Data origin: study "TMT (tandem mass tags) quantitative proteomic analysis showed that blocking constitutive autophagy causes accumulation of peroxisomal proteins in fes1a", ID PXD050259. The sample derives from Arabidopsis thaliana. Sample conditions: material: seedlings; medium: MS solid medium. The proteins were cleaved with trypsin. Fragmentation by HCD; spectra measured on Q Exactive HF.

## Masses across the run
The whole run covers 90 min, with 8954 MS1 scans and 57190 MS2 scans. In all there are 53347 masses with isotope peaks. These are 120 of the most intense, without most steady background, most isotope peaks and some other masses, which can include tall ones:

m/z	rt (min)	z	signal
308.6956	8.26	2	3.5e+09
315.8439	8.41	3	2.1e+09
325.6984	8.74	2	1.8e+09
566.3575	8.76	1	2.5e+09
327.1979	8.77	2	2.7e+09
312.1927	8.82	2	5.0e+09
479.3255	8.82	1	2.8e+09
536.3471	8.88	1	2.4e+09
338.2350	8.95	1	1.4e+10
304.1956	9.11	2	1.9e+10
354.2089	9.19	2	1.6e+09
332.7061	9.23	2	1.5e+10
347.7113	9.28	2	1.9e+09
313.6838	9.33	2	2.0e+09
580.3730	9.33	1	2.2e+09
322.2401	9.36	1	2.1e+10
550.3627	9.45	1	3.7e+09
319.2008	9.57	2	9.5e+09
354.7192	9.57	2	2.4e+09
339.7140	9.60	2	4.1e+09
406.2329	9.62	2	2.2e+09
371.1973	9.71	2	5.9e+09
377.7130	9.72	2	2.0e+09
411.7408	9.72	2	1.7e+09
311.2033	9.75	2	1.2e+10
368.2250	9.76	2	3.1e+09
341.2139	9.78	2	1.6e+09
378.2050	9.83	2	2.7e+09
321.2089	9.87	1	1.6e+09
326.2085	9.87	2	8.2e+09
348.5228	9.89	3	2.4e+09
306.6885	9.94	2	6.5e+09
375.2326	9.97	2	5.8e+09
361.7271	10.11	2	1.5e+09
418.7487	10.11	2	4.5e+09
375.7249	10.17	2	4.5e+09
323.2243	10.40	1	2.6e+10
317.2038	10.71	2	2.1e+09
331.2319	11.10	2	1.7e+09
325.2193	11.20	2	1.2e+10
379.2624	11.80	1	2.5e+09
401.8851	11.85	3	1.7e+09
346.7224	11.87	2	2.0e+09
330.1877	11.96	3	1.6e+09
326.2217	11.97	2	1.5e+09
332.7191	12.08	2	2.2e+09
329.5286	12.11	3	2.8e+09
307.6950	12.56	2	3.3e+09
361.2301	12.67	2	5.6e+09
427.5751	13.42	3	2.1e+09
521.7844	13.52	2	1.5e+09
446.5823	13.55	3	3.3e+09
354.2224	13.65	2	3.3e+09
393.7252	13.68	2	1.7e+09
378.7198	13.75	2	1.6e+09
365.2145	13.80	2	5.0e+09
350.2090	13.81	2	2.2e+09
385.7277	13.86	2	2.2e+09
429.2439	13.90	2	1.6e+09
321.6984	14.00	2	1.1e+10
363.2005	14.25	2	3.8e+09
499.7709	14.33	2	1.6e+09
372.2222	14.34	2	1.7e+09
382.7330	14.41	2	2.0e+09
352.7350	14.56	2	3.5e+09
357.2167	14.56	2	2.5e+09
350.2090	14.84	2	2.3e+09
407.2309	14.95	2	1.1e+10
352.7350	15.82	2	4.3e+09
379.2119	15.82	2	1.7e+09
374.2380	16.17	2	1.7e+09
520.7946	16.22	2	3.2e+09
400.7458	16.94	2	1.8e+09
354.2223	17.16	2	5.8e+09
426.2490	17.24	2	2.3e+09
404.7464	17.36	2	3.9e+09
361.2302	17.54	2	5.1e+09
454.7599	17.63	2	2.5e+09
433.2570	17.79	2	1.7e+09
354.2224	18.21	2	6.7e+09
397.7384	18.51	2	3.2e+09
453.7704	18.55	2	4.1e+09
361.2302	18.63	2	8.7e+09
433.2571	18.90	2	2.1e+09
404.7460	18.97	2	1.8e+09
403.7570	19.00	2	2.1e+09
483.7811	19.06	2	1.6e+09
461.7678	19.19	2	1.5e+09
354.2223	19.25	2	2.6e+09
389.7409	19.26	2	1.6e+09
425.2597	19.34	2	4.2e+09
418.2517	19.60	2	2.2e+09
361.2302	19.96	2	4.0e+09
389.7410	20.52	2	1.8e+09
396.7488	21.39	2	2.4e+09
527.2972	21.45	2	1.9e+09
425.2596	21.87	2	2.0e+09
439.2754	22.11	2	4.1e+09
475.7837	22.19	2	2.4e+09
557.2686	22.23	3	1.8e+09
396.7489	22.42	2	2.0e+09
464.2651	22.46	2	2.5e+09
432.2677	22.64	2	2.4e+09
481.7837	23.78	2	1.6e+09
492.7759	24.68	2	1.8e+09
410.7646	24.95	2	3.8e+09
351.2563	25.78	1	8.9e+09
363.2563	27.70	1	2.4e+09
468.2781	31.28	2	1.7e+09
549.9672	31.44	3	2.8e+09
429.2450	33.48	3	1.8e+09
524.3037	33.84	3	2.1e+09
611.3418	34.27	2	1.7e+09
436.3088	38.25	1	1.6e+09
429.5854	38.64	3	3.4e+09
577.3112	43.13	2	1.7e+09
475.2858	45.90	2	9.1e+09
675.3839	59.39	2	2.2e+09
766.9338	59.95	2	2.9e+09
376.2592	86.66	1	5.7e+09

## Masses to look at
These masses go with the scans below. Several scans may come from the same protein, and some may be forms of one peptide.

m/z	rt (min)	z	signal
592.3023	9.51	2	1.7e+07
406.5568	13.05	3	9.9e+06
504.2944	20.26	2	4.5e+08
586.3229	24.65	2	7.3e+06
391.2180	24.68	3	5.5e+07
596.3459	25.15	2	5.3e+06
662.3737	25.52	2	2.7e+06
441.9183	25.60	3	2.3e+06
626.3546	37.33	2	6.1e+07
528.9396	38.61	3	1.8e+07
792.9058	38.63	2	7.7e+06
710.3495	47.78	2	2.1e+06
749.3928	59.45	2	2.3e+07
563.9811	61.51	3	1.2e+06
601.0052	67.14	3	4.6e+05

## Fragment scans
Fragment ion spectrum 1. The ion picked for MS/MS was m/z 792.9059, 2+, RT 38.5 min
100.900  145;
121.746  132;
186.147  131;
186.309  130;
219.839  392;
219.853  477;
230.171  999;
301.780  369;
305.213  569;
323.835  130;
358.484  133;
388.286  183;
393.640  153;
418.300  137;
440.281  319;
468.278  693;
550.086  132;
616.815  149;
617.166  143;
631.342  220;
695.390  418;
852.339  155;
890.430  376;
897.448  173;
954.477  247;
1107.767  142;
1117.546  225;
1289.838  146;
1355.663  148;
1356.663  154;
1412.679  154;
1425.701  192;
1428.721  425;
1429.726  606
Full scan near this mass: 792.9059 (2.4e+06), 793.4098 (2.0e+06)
Peaks accounted for:
468.278 → b1
305.213 → intact tag
695.390 → y3
890.430 → b5
440.281 → a1
954.477 → y6
1117.546 → y7
631.342 → b2
897.448 → y5
Plausible peptides: {"[TMTpro]-YYGSDK[TMTpro]ED": "95%"}
Protein: DUF7733 domain-containing protein (At5g52420, A0A178UH76)

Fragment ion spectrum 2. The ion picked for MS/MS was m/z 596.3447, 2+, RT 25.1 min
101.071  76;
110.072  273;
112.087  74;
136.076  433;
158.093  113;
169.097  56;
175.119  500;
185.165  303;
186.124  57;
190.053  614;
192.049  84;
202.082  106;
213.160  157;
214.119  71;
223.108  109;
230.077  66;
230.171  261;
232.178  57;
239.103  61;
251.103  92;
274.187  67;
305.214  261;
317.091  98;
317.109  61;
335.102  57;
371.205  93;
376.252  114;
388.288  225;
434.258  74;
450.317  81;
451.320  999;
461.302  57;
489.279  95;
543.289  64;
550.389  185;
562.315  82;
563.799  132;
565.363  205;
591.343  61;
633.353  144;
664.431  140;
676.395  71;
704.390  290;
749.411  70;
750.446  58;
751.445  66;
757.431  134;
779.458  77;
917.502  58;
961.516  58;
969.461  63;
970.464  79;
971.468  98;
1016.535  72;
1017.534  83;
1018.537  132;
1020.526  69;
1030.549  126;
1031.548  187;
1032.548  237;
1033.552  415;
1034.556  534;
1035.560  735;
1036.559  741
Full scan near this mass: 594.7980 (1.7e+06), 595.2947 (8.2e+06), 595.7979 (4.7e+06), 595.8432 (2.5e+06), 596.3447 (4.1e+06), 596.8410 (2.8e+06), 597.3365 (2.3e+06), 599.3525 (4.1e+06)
Peaks accounted for:
175.119 → y1
704.390 → b4
305.214 → intact tag
633.353 → b3
757.431 → y7
158.093 → y1-NH3
371.205 → y3-NH3
562.315 → b2
101.071 → Q immonium
434.258 → b1
112.087 → R-NH3 immonium
676.395 → a4
274.187 → y2
917.502 → b6
Plausible peptides: {"[TMTpro]-EQAAVNVR at M+1": "85%"}
Protein: Uncharacterized protein (At1g06510, A0A654E7L6)

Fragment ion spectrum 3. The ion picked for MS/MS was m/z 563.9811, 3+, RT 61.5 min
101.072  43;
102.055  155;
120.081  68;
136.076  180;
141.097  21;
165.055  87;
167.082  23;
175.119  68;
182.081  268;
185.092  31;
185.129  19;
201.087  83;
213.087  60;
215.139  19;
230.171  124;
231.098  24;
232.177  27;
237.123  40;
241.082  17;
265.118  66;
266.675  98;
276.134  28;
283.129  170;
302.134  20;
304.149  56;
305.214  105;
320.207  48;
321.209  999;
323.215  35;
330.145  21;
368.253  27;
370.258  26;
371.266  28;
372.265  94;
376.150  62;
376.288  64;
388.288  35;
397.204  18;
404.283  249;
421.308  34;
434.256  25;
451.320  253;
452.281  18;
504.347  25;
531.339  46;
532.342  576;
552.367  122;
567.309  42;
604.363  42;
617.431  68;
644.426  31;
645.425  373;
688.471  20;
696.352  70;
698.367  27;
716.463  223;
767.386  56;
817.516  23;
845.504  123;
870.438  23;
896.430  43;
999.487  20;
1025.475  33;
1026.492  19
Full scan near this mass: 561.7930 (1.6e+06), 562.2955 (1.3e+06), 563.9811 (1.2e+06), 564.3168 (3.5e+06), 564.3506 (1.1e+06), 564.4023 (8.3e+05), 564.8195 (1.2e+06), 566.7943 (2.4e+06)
Peaks accounted for:
451.320 → y1
102.055 → E immonium
552.367 → y2
305.214 → intact tag
696.352 → b3
120.081 → F immonium
767.386 → b4
896.430 → b5
567.309 → b2
1025.475 → b6
452.281 → b1
Plausible peptides: {"[TMTpro]-FDEAEEITK[TMTpro]": "90%"}
Protein: Pentatricopeptide repeat-containing protein At3g48250, chloroplastic (At3g48250, Q9STK5)

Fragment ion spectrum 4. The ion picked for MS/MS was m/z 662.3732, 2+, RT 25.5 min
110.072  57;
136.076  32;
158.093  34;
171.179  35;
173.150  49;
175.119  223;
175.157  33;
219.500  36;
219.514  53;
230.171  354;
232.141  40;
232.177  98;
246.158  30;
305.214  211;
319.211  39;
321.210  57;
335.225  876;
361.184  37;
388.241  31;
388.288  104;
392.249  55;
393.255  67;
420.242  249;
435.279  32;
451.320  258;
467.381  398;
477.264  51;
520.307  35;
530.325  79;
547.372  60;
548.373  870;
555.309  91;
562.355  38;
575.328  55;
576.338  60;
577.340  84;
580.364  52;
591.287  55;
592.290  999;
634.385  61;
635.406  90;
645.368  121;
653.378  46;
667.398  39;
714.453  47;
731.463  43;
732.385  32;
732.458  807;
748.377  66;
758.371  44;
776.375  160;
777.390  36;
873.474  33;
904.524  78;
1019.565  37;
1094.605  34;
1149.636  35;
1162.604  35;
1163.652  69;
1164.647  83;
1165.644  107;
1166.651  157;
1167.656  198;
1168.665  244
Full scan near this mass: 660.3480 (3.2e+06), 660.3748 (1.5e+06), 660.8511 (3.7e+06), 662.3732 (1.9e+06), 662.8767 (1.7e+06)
Peaks accounted for:
592.290 → b3
548.373 → y2
732.458 → y4
451.320 → y1
420.242 → b1
305.214 → intact tag
776.375 → b5
635.406 → y3
748.377 → a5
392.249 → a1
477.264 → b2
714.453 → y4-H2O
758.371 → b5-H2O
Plausible peptides: {"[TMTpro]-DGDPSPK[TMTpro]": "99%"}
Protein: At5g12410 (At5g12410, Q94CK1)

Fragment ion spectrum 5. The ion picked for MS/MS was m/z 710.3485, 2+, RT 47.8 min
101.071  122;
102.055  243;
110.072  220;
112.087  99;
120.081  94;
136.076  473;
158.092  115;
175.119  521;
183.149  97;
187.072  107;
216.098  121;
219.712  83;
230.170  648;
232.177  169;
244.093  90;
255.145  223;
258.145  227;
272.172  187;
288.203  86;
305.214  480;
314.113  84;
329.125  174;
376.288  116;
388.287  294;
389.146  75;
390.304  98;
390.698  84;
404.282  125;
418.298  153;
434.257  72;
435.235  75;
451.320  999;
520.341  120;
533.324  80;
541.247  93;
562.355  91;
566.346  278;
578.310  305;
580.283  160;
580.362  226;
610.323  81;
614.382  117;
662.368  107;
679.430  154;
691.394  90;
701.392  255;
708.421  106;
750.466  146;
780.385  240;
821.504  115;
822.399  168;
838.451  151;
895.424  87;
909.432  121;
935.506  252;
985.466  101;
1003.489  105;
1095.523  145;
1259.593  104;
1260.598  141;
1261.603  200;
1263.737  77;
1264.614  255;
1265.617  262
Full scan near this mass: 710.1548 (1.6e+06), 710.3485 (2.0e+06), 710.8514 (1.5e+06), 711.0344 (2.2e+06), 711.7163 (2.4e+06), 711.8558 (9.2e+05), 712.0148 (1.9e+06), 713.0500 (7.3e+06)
Peaks accounted for:
175.119 → y1
305.214 → intact tag
136.076 → Y immonium
102.055 → E immonium
255.145 → y2-NH3
272.172 → y2
822.399 → b4
158.092 → y1-NH3
985.466 → b5
112.087 → R-NH3 immonium
435.235 → y3
Plausible peptides: {"[TMTpro]-C[Carbamidomethyl]EDIYYPR": "95%"}
Protein: Putative casein kinase II subunit beta-4 (CKB4, O80507) (or a close relative)
Another precursor seems to contribute: [TMTpro]-GTDMAEGELSQQEK[TMTpro], charge 3, m/z 711.03; its peaks: y1 451.320, b3 578.310, y2 580.362, y3 708.421, b5 780.385, b6 909.432

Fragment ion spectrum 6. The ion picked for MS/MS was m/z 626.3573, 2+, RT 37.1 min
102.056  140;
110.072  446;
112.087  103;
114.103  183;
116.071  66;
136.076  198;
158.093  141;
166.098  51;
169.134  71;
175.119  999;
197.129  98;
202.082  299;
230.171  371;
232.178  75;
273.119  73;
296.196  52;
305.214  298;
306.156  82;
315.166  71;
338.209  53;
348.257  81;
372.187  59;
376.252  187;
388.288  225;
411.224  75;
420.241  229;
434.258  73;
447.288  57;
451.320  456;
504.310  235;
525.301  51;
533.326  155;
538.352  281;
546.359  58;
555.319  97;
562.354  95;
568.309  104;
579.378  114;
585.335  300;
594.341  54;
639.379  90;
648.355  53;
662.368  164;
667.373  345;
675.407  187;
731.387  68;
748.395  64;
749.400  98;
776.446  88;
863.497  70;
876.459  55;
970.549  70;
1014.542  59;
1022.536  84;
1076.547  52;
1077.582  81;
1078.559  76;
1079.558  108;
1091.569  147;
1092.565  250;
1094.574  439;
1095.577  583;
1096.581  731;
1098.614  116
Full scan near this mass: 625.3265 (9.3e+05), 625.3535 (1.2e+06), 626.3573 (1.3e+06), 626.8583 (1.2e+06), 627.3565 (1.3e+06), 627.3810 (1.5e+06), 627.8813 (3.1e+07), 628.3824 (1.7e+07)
Peaks accounted for:
175.119 → y1
667.373 → b3
585.335 → y5
305.214 → intact tag
504.310 → b2
136.076 → Y immonium
376.252 → b1
158.093 → y1-NH3
568.309 → y5-NH3
112.087 → R-NH3 immonium
639.379 → a3
348.257 → a1
1077.582 → b7
411.224 → int PVVD
273.119 → y2-NH3
863.497 → b5
748.395 → y6
372.187 → y3-NH3
876.459 → y7
296.196 → int PVV
Plausible peptides: {"[TMTpro]-AQYPVVDR": "99%"}
Protein: At4g16450 (DL4250W, Q84W12)

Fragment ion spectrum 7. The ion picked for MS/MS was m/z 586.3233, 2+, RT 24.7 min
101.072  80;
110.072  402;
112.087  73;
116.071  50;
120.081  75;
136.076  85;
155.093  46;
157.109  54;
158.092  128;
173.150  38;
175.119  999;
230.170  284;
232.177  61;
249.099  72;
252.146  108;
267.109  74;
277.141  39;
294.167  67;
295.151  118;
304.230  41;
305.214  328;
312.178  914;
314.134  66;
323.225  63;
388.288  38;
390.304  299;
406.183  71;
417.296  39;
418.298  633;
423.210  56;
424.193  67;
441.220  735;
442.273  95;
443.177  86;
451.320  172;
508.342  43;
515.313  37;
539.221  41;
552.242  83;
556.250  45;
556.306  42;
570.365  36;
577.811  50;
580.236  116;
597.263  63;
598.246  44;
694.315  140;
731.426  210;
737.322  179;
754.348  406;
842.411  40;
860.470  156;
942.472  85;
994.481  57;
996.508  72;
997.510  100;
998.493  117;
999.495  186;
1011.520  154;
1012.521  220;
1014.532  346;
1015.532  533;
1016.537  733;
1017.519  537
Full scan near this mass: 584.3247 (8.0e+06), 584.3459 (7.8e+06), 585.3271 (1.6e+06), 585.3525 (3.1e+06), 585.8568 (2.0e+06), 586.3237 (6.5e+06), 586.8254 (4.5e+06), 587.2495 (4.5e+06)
Peaks accounted for:
175.119 → y1
312.178 → y2
441.220 → y3
418.298 → b1
754.348 → y6
110.072 → H immonium
305.214 → intact tag
390.304 → a1
731.426 → b4
737.322 → y6-NH3
860.470 → b5
158.092 → y1-NH3
295.151 → y2-NH3
580.236 → int PTDEH
443.177 → int PTDE
267.109 → int EH
112.087 → R-NH3 immonium
249.099 → int EH-H2O
294.167 → y2-H2O
424.193 → y3-NH3
314.134 → int PTD
423.210 → y3-H2O
157.109 → y1-H2O
577.811 → prec-NH3++
556.250 → y4
539.221 → y4-NH3
Plausible peptides: {"[TMTpro]-LPTDEHR": "99%"}
Protein: Alternative NAD(P)H-ubiquinone oxidoreductase C1, chloroplastic/mitochondrial (NDC1, Q8GXR9)

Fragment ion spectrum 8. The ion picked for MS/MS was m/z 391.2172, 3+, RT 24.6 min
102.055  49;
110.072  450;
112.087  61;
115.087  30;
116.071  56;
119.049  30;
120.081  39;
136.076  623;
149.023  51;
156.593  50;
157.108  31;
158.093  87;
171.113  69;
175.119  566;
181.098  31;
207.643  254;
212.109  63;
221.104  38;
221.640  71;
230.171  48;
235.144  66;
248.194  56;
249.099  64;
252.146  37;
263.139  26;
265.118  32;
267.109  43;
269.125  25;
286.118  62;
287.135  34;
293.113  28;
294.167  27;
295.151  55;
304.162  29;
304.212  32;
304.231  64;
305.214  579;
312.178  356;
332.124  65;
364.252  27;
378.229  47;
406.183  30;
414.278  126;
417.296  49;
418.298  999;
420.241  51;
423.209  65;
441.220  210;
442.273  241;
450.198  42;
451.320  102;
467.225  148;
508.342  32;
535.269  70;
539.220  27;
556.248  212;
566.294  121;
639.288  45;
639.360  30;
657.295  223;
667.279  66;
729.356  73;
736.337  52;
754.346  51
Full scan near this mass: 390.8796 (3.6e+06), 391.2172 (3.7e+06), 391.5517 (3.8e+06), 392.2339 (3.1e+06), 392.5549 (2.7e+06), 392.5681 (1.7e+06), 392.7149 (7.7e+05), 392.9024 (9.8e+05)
The same neutral mass as scan 7, at another charge and at about the same time. Shared peaks include scan 7's b1, y1, y2, y3, y4 and y6.
Peaks accounted for:
418.298 → b1
305.214 → intact tag
175.119 → y1
110.072 → H immonium
312.178 → y2
657.295 → y5
556.248 → y4
441.220 → y3
158.093 → y1-NH3
423.209 → y3-H2O
249.099 → int EH-H2O
212.109 → y3-H2O++
112.087 → R-NH3 immonium
295.151 → y2-NH3
736.337 → y6-H2O
754.346 → y6
156.593 → y2++
102.055 → E immonium
639.288 → y5-H2O
267.109 → int EH
157.108 → y1-H2O
294.167 → y2-H2O
539.220 → y4-NH3
Plausible peptides: {"[TMTpro]-LPTDEHR": "99%"}
Protein: Alternative NAD(P)H-ubiquinone oxidoreductase C1, chloroplastic/mitochondrial (NDC1, Q8GXR9)

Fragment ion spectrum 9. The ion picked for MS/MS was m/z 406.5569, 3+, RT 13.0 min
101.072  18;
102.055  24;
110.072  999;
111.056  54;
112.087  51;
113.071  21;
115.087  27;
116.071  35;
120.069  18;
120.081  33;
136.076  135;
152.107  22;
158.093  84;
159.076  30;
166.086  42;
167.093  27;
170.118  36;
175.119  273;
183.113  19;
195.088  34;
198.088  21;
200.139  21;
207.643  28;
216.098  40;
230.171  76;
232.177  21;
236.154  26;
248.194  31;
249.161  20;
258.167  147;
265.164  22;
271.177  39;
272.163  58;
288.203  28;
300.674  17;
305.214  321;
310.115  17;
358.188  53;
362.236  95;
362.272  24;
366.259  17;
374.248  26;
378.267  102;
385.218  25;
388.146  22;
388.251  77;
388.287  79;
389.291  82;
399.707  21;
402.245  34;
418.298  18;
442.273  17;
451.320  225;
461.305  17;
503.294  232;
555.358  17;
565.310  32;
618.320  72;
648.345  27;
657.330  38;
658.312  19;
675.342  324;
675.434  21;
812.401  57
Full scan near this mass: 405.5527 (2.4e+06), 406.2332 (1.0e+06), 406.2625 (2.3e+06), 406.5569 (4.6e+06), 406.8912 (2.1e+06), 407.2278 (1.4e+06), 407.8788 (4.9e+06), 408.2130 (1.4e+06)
Peaks accounted for:
110.072 → H immonium
675.342 → y6
305.214 → intact tag
175.119 → y1
503.294 → y4
378.267 → a1
158.093 → y1-NH3
618.320 → y5
272.163 → b2++
812.401 → y7
358.188 → b4++
112.087 → R-NH3 immonium
216.098 → int TN
271.177 → y2-NH3
657.330 → y6-H2O
402.245 → y3
195.088 → int HG
288.203 → y2
167.093 → int HG-CO
385.218 → y3-NH3
388.146 → int GDTN
399.707 → b5-H2O++
198.088 → int TN-H2O
658.312 → y6-NH3
310.115 → int HGD
300.674 → b3++
Plausible peptides: {"[TMTpro]-THGDTNIR": "99%"}
Protein: Maternal effect embryo arrest 18 (MEE18, A0A1P8AX45)

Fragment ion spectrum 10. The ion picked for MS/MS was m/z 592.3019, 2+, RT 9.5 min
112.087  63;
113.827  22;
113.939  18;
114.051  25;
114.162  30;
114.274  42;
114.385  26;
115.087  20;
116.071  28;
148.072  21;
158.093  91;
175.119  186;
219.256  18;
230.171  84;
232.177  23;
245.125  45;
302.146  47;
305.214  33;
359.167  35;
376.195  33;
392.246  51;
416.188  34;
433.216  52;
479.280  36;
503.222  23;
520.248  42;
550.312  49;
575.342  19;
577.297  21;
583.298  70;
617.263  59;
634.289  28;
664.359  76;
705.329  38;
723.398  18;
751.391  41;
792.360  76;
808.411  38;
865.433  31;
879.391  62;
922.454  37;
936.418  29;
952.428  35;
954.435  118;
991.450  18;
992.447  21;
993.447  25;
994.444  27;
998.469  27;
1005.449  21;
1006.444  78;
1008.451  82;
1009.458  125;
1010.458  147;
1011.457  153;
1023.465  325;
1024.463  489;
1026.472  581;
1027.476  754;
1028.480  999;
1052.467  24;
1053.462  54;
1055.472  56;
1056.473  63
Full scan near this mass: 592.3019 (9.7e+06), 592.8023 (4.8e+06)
Peaks accounted for:
175.119 → y1
158.093 → y1-NH3
664.359 → b4
792.360 → y9
583.298 → prec-H2O++
112.087 → R-NH3 immonium
617.263 → y7-NH3
433.216 → y5
392.246 → b1
550.312 → b3
302.146 → y3-NH3
245.125 → y2-NH3
520.248 → y6
751.391 → b5
808.411 → b6
705.329 → y8
922.454 → b8
479.280 → b2
359.167 → y4-NH3
416.188 → y5-NH3
305.214 → intact tag
376.195 → y4
865.433 → b7
634.289 → y7
503.222 → y6-NH3
723.398 → a5
Plausible peptides: {"[TMTpro]-SSANSGGGSR": "99%"}
Protein: Glucose-1-phosphate adenylyltransferase (AT9943_LOCUS7322, A0A7G2EAR0)

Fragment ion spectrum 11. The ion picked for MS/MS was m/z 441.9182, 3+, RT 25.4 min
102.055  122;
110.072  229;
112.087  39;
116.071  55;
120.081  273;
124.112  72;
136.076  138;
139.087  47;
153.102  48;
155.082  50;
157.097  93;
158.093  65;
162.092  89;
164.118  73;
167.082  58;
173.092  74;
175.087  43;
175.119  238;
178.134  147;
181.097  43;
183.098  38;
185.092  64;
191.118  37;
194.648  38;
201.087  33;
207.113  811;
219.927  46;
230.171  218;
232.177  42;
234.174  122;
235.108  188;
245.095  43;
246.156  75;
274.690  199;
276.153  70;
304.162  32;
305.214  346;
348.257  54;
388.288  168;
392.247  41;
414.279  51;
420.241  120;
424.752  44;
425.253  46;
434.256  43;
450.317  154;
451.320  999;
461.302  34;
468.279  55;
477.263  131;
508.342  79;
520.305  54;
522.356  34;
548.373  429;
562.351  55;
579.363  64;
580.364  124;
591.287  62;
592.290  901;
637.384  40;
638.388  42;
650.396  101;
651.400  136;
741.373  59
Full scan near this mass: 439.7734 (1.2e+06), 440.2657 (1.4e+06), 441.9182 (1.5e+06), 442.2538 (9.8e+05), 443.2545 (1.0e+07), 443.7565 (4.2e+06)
The same neutral mass as scan 4, at another charge and at about the same time. Recurring here: scan 4's b1, b2, b3, y1 and y2.
Peaks accounted for:
451.320 → y1
592.290 → b3
548.373 → y2
305.214 → intact tag
274.690 → y2++
477.263 → b2
420.241 → b1
392.247 → a1
Plausible peptides: {"[TMTpro]-DGDPSPK[TMTpro]": "85%"}
Protein: At5g12410 (At5g12410, Q94CK1)

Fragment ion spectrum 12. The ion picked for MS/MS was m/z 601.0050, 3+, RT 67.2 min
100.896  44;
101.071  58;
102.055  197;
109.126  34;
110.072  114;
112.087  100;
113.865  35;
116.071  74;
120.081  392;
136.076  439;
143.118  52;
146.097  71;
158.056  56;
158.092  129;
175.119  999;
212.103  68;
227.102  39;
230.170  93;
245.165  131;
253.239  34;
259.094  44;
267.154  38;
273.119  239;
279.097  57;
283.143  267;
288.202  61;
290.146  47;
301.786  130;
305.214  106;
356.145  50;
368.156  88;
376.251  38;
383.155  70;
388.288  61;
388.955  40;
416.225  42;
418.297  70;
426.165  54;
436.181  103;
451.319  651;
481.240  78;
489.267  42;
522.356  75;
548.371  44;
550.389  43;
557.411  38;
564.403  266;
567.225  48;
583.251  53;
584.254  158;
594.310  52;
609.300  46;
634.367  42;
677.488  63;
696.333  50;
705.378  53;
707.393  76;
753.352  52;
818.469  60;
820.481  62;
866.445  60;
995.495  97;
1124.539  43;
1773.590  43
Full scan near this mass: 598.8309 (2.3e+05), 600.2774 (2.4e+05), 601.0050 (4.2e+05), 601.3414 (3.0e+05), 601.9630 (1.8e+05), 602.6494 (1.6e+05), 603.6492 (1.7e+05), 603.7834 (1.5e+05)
Peaks accounted for:
451.319 → y1
564.403 → y2
273.119 → int QSG
102.055 → E immonium
110.072 → H immonium
305.214 → intact tag
368.156 → b3
481.240 → b4
677.488 → y3
866.445 → b8
101.071 → Q immonium
753.352 → b7
696.333 → b6
609.300 → b5
Plausible peptides: {"TEHIQSGLEELIK[TMTpro]": "99%"}
Protein: Calcium-binding EF hand family protein (AN1_LOCUS2300, A0A654ECX6)

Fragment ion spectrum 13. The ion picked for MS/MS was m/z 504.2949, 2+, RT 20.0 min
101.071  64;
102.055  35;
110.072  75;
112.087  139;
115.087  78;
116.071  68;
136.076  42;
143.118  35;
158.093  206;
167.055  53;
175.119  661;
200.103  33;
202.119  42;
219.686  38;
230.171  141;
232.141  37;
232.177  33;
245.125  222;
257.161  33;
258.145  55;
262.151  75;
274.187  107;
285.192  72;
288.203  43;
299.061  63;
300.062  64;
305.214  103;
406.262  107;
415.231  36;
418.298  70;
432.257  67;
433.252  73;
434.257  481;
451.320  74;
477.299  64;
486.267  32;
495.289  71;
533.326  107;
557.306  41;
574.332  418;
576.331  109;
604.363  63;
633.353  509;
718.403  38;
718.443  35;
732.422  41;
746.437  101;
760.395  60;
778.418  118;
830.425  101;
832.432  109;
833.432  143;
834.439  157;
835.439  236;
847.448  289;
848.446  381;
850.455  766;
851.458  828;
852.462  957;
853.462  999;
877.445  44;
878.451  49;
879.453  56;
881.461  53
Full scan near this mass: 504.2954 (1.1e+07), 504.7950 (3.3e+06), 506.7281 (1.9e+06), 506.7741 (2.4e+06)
Peaks accounted for:
175.119 → y1
633.353 → b4
434.257 → b1
574.332 → y6
245.125 → y2-NH3
158.093 → y1-NH3
112.087 → R-NH3 immonium
576.331 → b3
406.262 → a1
305.214 → intact tag
746.437 → b5
262.151 → y2
495.289 → prec-H2O++
432.257 → y4
477.299 → a2
258.145 → int GIS
557.306 → y6-NH3
415.231 → y4-NH3
102.055 → E immonium
718.443 → a5
200.103 → int AAG
486.267 → y5-NH3
Plausible peptides: {"[TMTpro]-EAAGISR": "95%"}
Protein: Large ribosomal subunit protein bL33c (rpl33, P56796)

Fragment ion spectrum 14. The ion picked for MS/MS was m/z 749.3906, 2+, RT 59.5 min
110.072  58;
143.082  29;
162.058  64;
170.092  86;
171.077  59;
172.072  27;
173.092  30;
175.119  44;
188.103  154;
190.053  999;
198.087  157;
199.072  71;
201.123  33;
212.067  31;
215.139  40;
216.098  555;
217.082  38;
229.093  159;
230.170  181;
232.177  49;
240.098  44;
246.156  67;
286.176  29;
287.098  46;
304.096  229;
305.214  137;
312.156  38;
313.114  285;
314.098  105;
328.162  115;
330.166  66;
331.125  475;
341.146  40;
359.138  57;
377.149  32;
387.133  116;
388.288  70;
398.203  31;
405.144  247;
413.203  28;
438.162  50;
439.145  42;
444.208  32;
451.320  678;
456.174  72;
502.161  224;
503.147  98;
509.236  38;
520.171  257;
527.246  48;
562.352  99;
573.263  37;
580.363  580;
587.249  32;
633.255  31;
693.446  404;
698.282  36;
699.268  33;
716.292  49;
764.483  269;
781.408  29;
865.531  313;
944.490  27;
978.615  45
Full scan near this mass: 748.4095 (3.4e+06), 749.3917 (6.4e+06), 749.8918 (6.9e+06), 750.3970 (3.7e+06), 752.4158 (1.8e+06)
Peaks accounted for:
190.053 → b1
451.320 → y1
580.363 → y2
216.098 → int NT
331.125 → int NTD
693.446 → y3
865.531 → y5
313.114 → int NTD-H2O
764.483 → y4
520.171 → b4
405.144 → b3
304.096 → b2
502.161 → b4-H2O
198.087 → int NT-H2O
188.103 → int NT-CO
305.214 → intact tag
387.133 → b3-H2O
562.352 → y2-H2O
503.147 → b4-NH3
456.174 → b4-CH4SO
199.072 → int TD-H2O
330.166 → int TDI
162.058 → a1
716.292 → b6-H2O
978.615 → y6
240.098 → b2-CH4SO
341.146 → b3-CH4SO
215.139 → int IT
217.082 → int TD
312.156 → int TDI-H2O
377.149 → a3
444.208 → int NTDI
633.255 → b5
173.092 → int TA
286.176 → int ITA
Plausible peptides: {"[Acetyl]-M[Oxidation]NTDITALEK[TMTpro]": "99%"}
Protein: At4g16450 (DL4250W, Q84W12)

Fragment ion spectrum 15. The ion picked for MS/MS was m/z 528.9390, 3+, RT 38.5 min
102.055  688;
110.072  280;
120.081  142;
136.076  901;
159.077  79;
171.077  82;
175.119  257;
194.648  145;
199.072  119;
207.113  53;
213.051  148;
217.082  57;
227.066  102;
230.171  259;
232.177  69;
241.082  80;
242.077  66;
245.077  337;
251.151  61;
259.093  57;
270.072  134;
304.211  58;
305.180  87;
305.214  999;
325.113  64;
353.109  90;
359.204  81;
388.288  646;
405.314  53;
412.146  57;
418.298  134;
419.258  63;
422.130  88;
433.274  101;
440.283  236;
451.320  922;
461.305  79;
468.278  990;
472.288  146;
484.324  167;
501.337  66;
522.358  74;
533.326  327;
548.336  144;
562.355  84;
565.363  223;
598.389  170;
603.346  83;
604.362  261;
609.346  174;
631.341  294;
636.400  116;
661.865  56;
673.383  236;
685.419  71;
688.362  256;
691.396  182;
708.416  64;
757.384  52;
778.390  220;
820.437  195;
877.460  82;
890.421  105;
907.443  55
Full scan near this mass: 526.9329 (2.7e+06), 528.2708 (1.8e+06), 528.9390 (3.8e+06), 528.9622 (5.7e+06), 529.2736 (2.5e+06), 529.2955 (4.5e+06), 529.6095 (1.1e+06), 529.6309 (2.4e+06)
The same neutral mass as scan 1, at another charge and at about the same time. The peaks in common include scan 1's b1, b2 and b5.
Peaks accounted for:
305.214 → intact tag
468.278 → b1
136.076 → Y immonium
102.055 → E immonium
245.077 → y2-H2O
631.341 → b2
688.362 → b3
440.283 → a1
890.421 → b5
603.346 → a2
661.865 → b6++
757.384 → b4-H2O
Plausible peptides: {"[TMTpro]-YYGSDK[TMTpro]ED": "95%"}
Protein: DUF7733 domain-containing protein (At5g52420, A0A178UH76)

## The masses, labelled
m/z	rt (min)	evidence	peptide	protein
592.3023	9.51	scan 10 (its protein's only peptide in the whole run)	[TMTpro]-SSANSGGGSR	Glucose-1-phosphate adenylyltransferase (A0A7G2EAR0) (rests on one peptide)
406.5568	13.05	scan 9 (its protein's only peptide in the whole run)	[TMTpro]-THGDTNIR	MEE18 (rests on one peptide)
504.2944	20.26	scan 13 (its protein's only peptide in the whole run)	[TMTpro]-EAAGISR	rpl33 (rests on one peptide)
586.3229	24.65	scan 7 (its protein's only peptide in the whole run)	[TMTpro]-LPTDEHR	NDC1 (rests on one peptide)
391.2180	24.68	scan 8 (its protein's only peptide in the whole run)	[TMTpro]-LPTDEHR	NDC1 (rests on one peptide)
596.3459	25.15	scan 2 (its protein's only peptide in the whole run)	[TMTpro]-EQAAVNVR at M+1	Uncharacterized protein (A0A654E7L6) (rests on one peptide)
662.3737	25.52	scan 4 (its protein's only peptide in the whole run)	[TMTpro]-DGDPSPK[TMTpro]	At5g12410 (Q94CK1) (rests on one peptide)
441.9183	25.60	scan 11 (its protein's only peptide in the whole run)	[TMTpro]-DGDPSPK[TMTpro]	At5g12410 (Q94CK1) (rests on one peptide)
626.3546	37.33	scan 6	[TMTpro]-AQYPVVDR	At4g16450 (Q84W12)
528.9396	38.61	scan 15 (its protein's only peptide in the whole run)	[TMTpro]-YYGSDK[TMTpro]ED	DUF7733 domain-containing protein (A0A178UH76) (rests on one peptide)
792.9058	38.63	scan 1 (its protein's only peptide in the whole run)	[TMTpro]-YYGSDK[TMTpro]ED	DUF7733 domain-containing protein (A0A178UH76) (rests on one peptide)
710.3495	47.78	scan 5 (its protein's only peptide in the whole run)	[TMTpro]-C[Carbamidomethyl]EDIYYPR	CKB4 (or a close relative) (rests on one peptide)
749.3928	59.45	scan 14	[Acetyl]-M[Oxidation]NTDITALEK[TMTpro]	At4g16450 (Q84W12)
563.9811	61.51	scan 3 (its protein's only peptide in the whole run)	[TMTpro]-FDEAEEITK[TMTpro]	At3g48250 (rests on one peptide)
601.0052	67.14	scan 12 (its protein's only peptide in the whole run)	TEHIQSGLEELIK[TMTpro]	Calcium-binding EF hand family protein (A0A654ECX6) (rests on one peptide)

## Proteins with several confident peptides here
- Scans 6 and 14: 2 peptides of At4g16450 (DL4250W, Q84W12). These scans cover residues 1-18 of its 106 residues.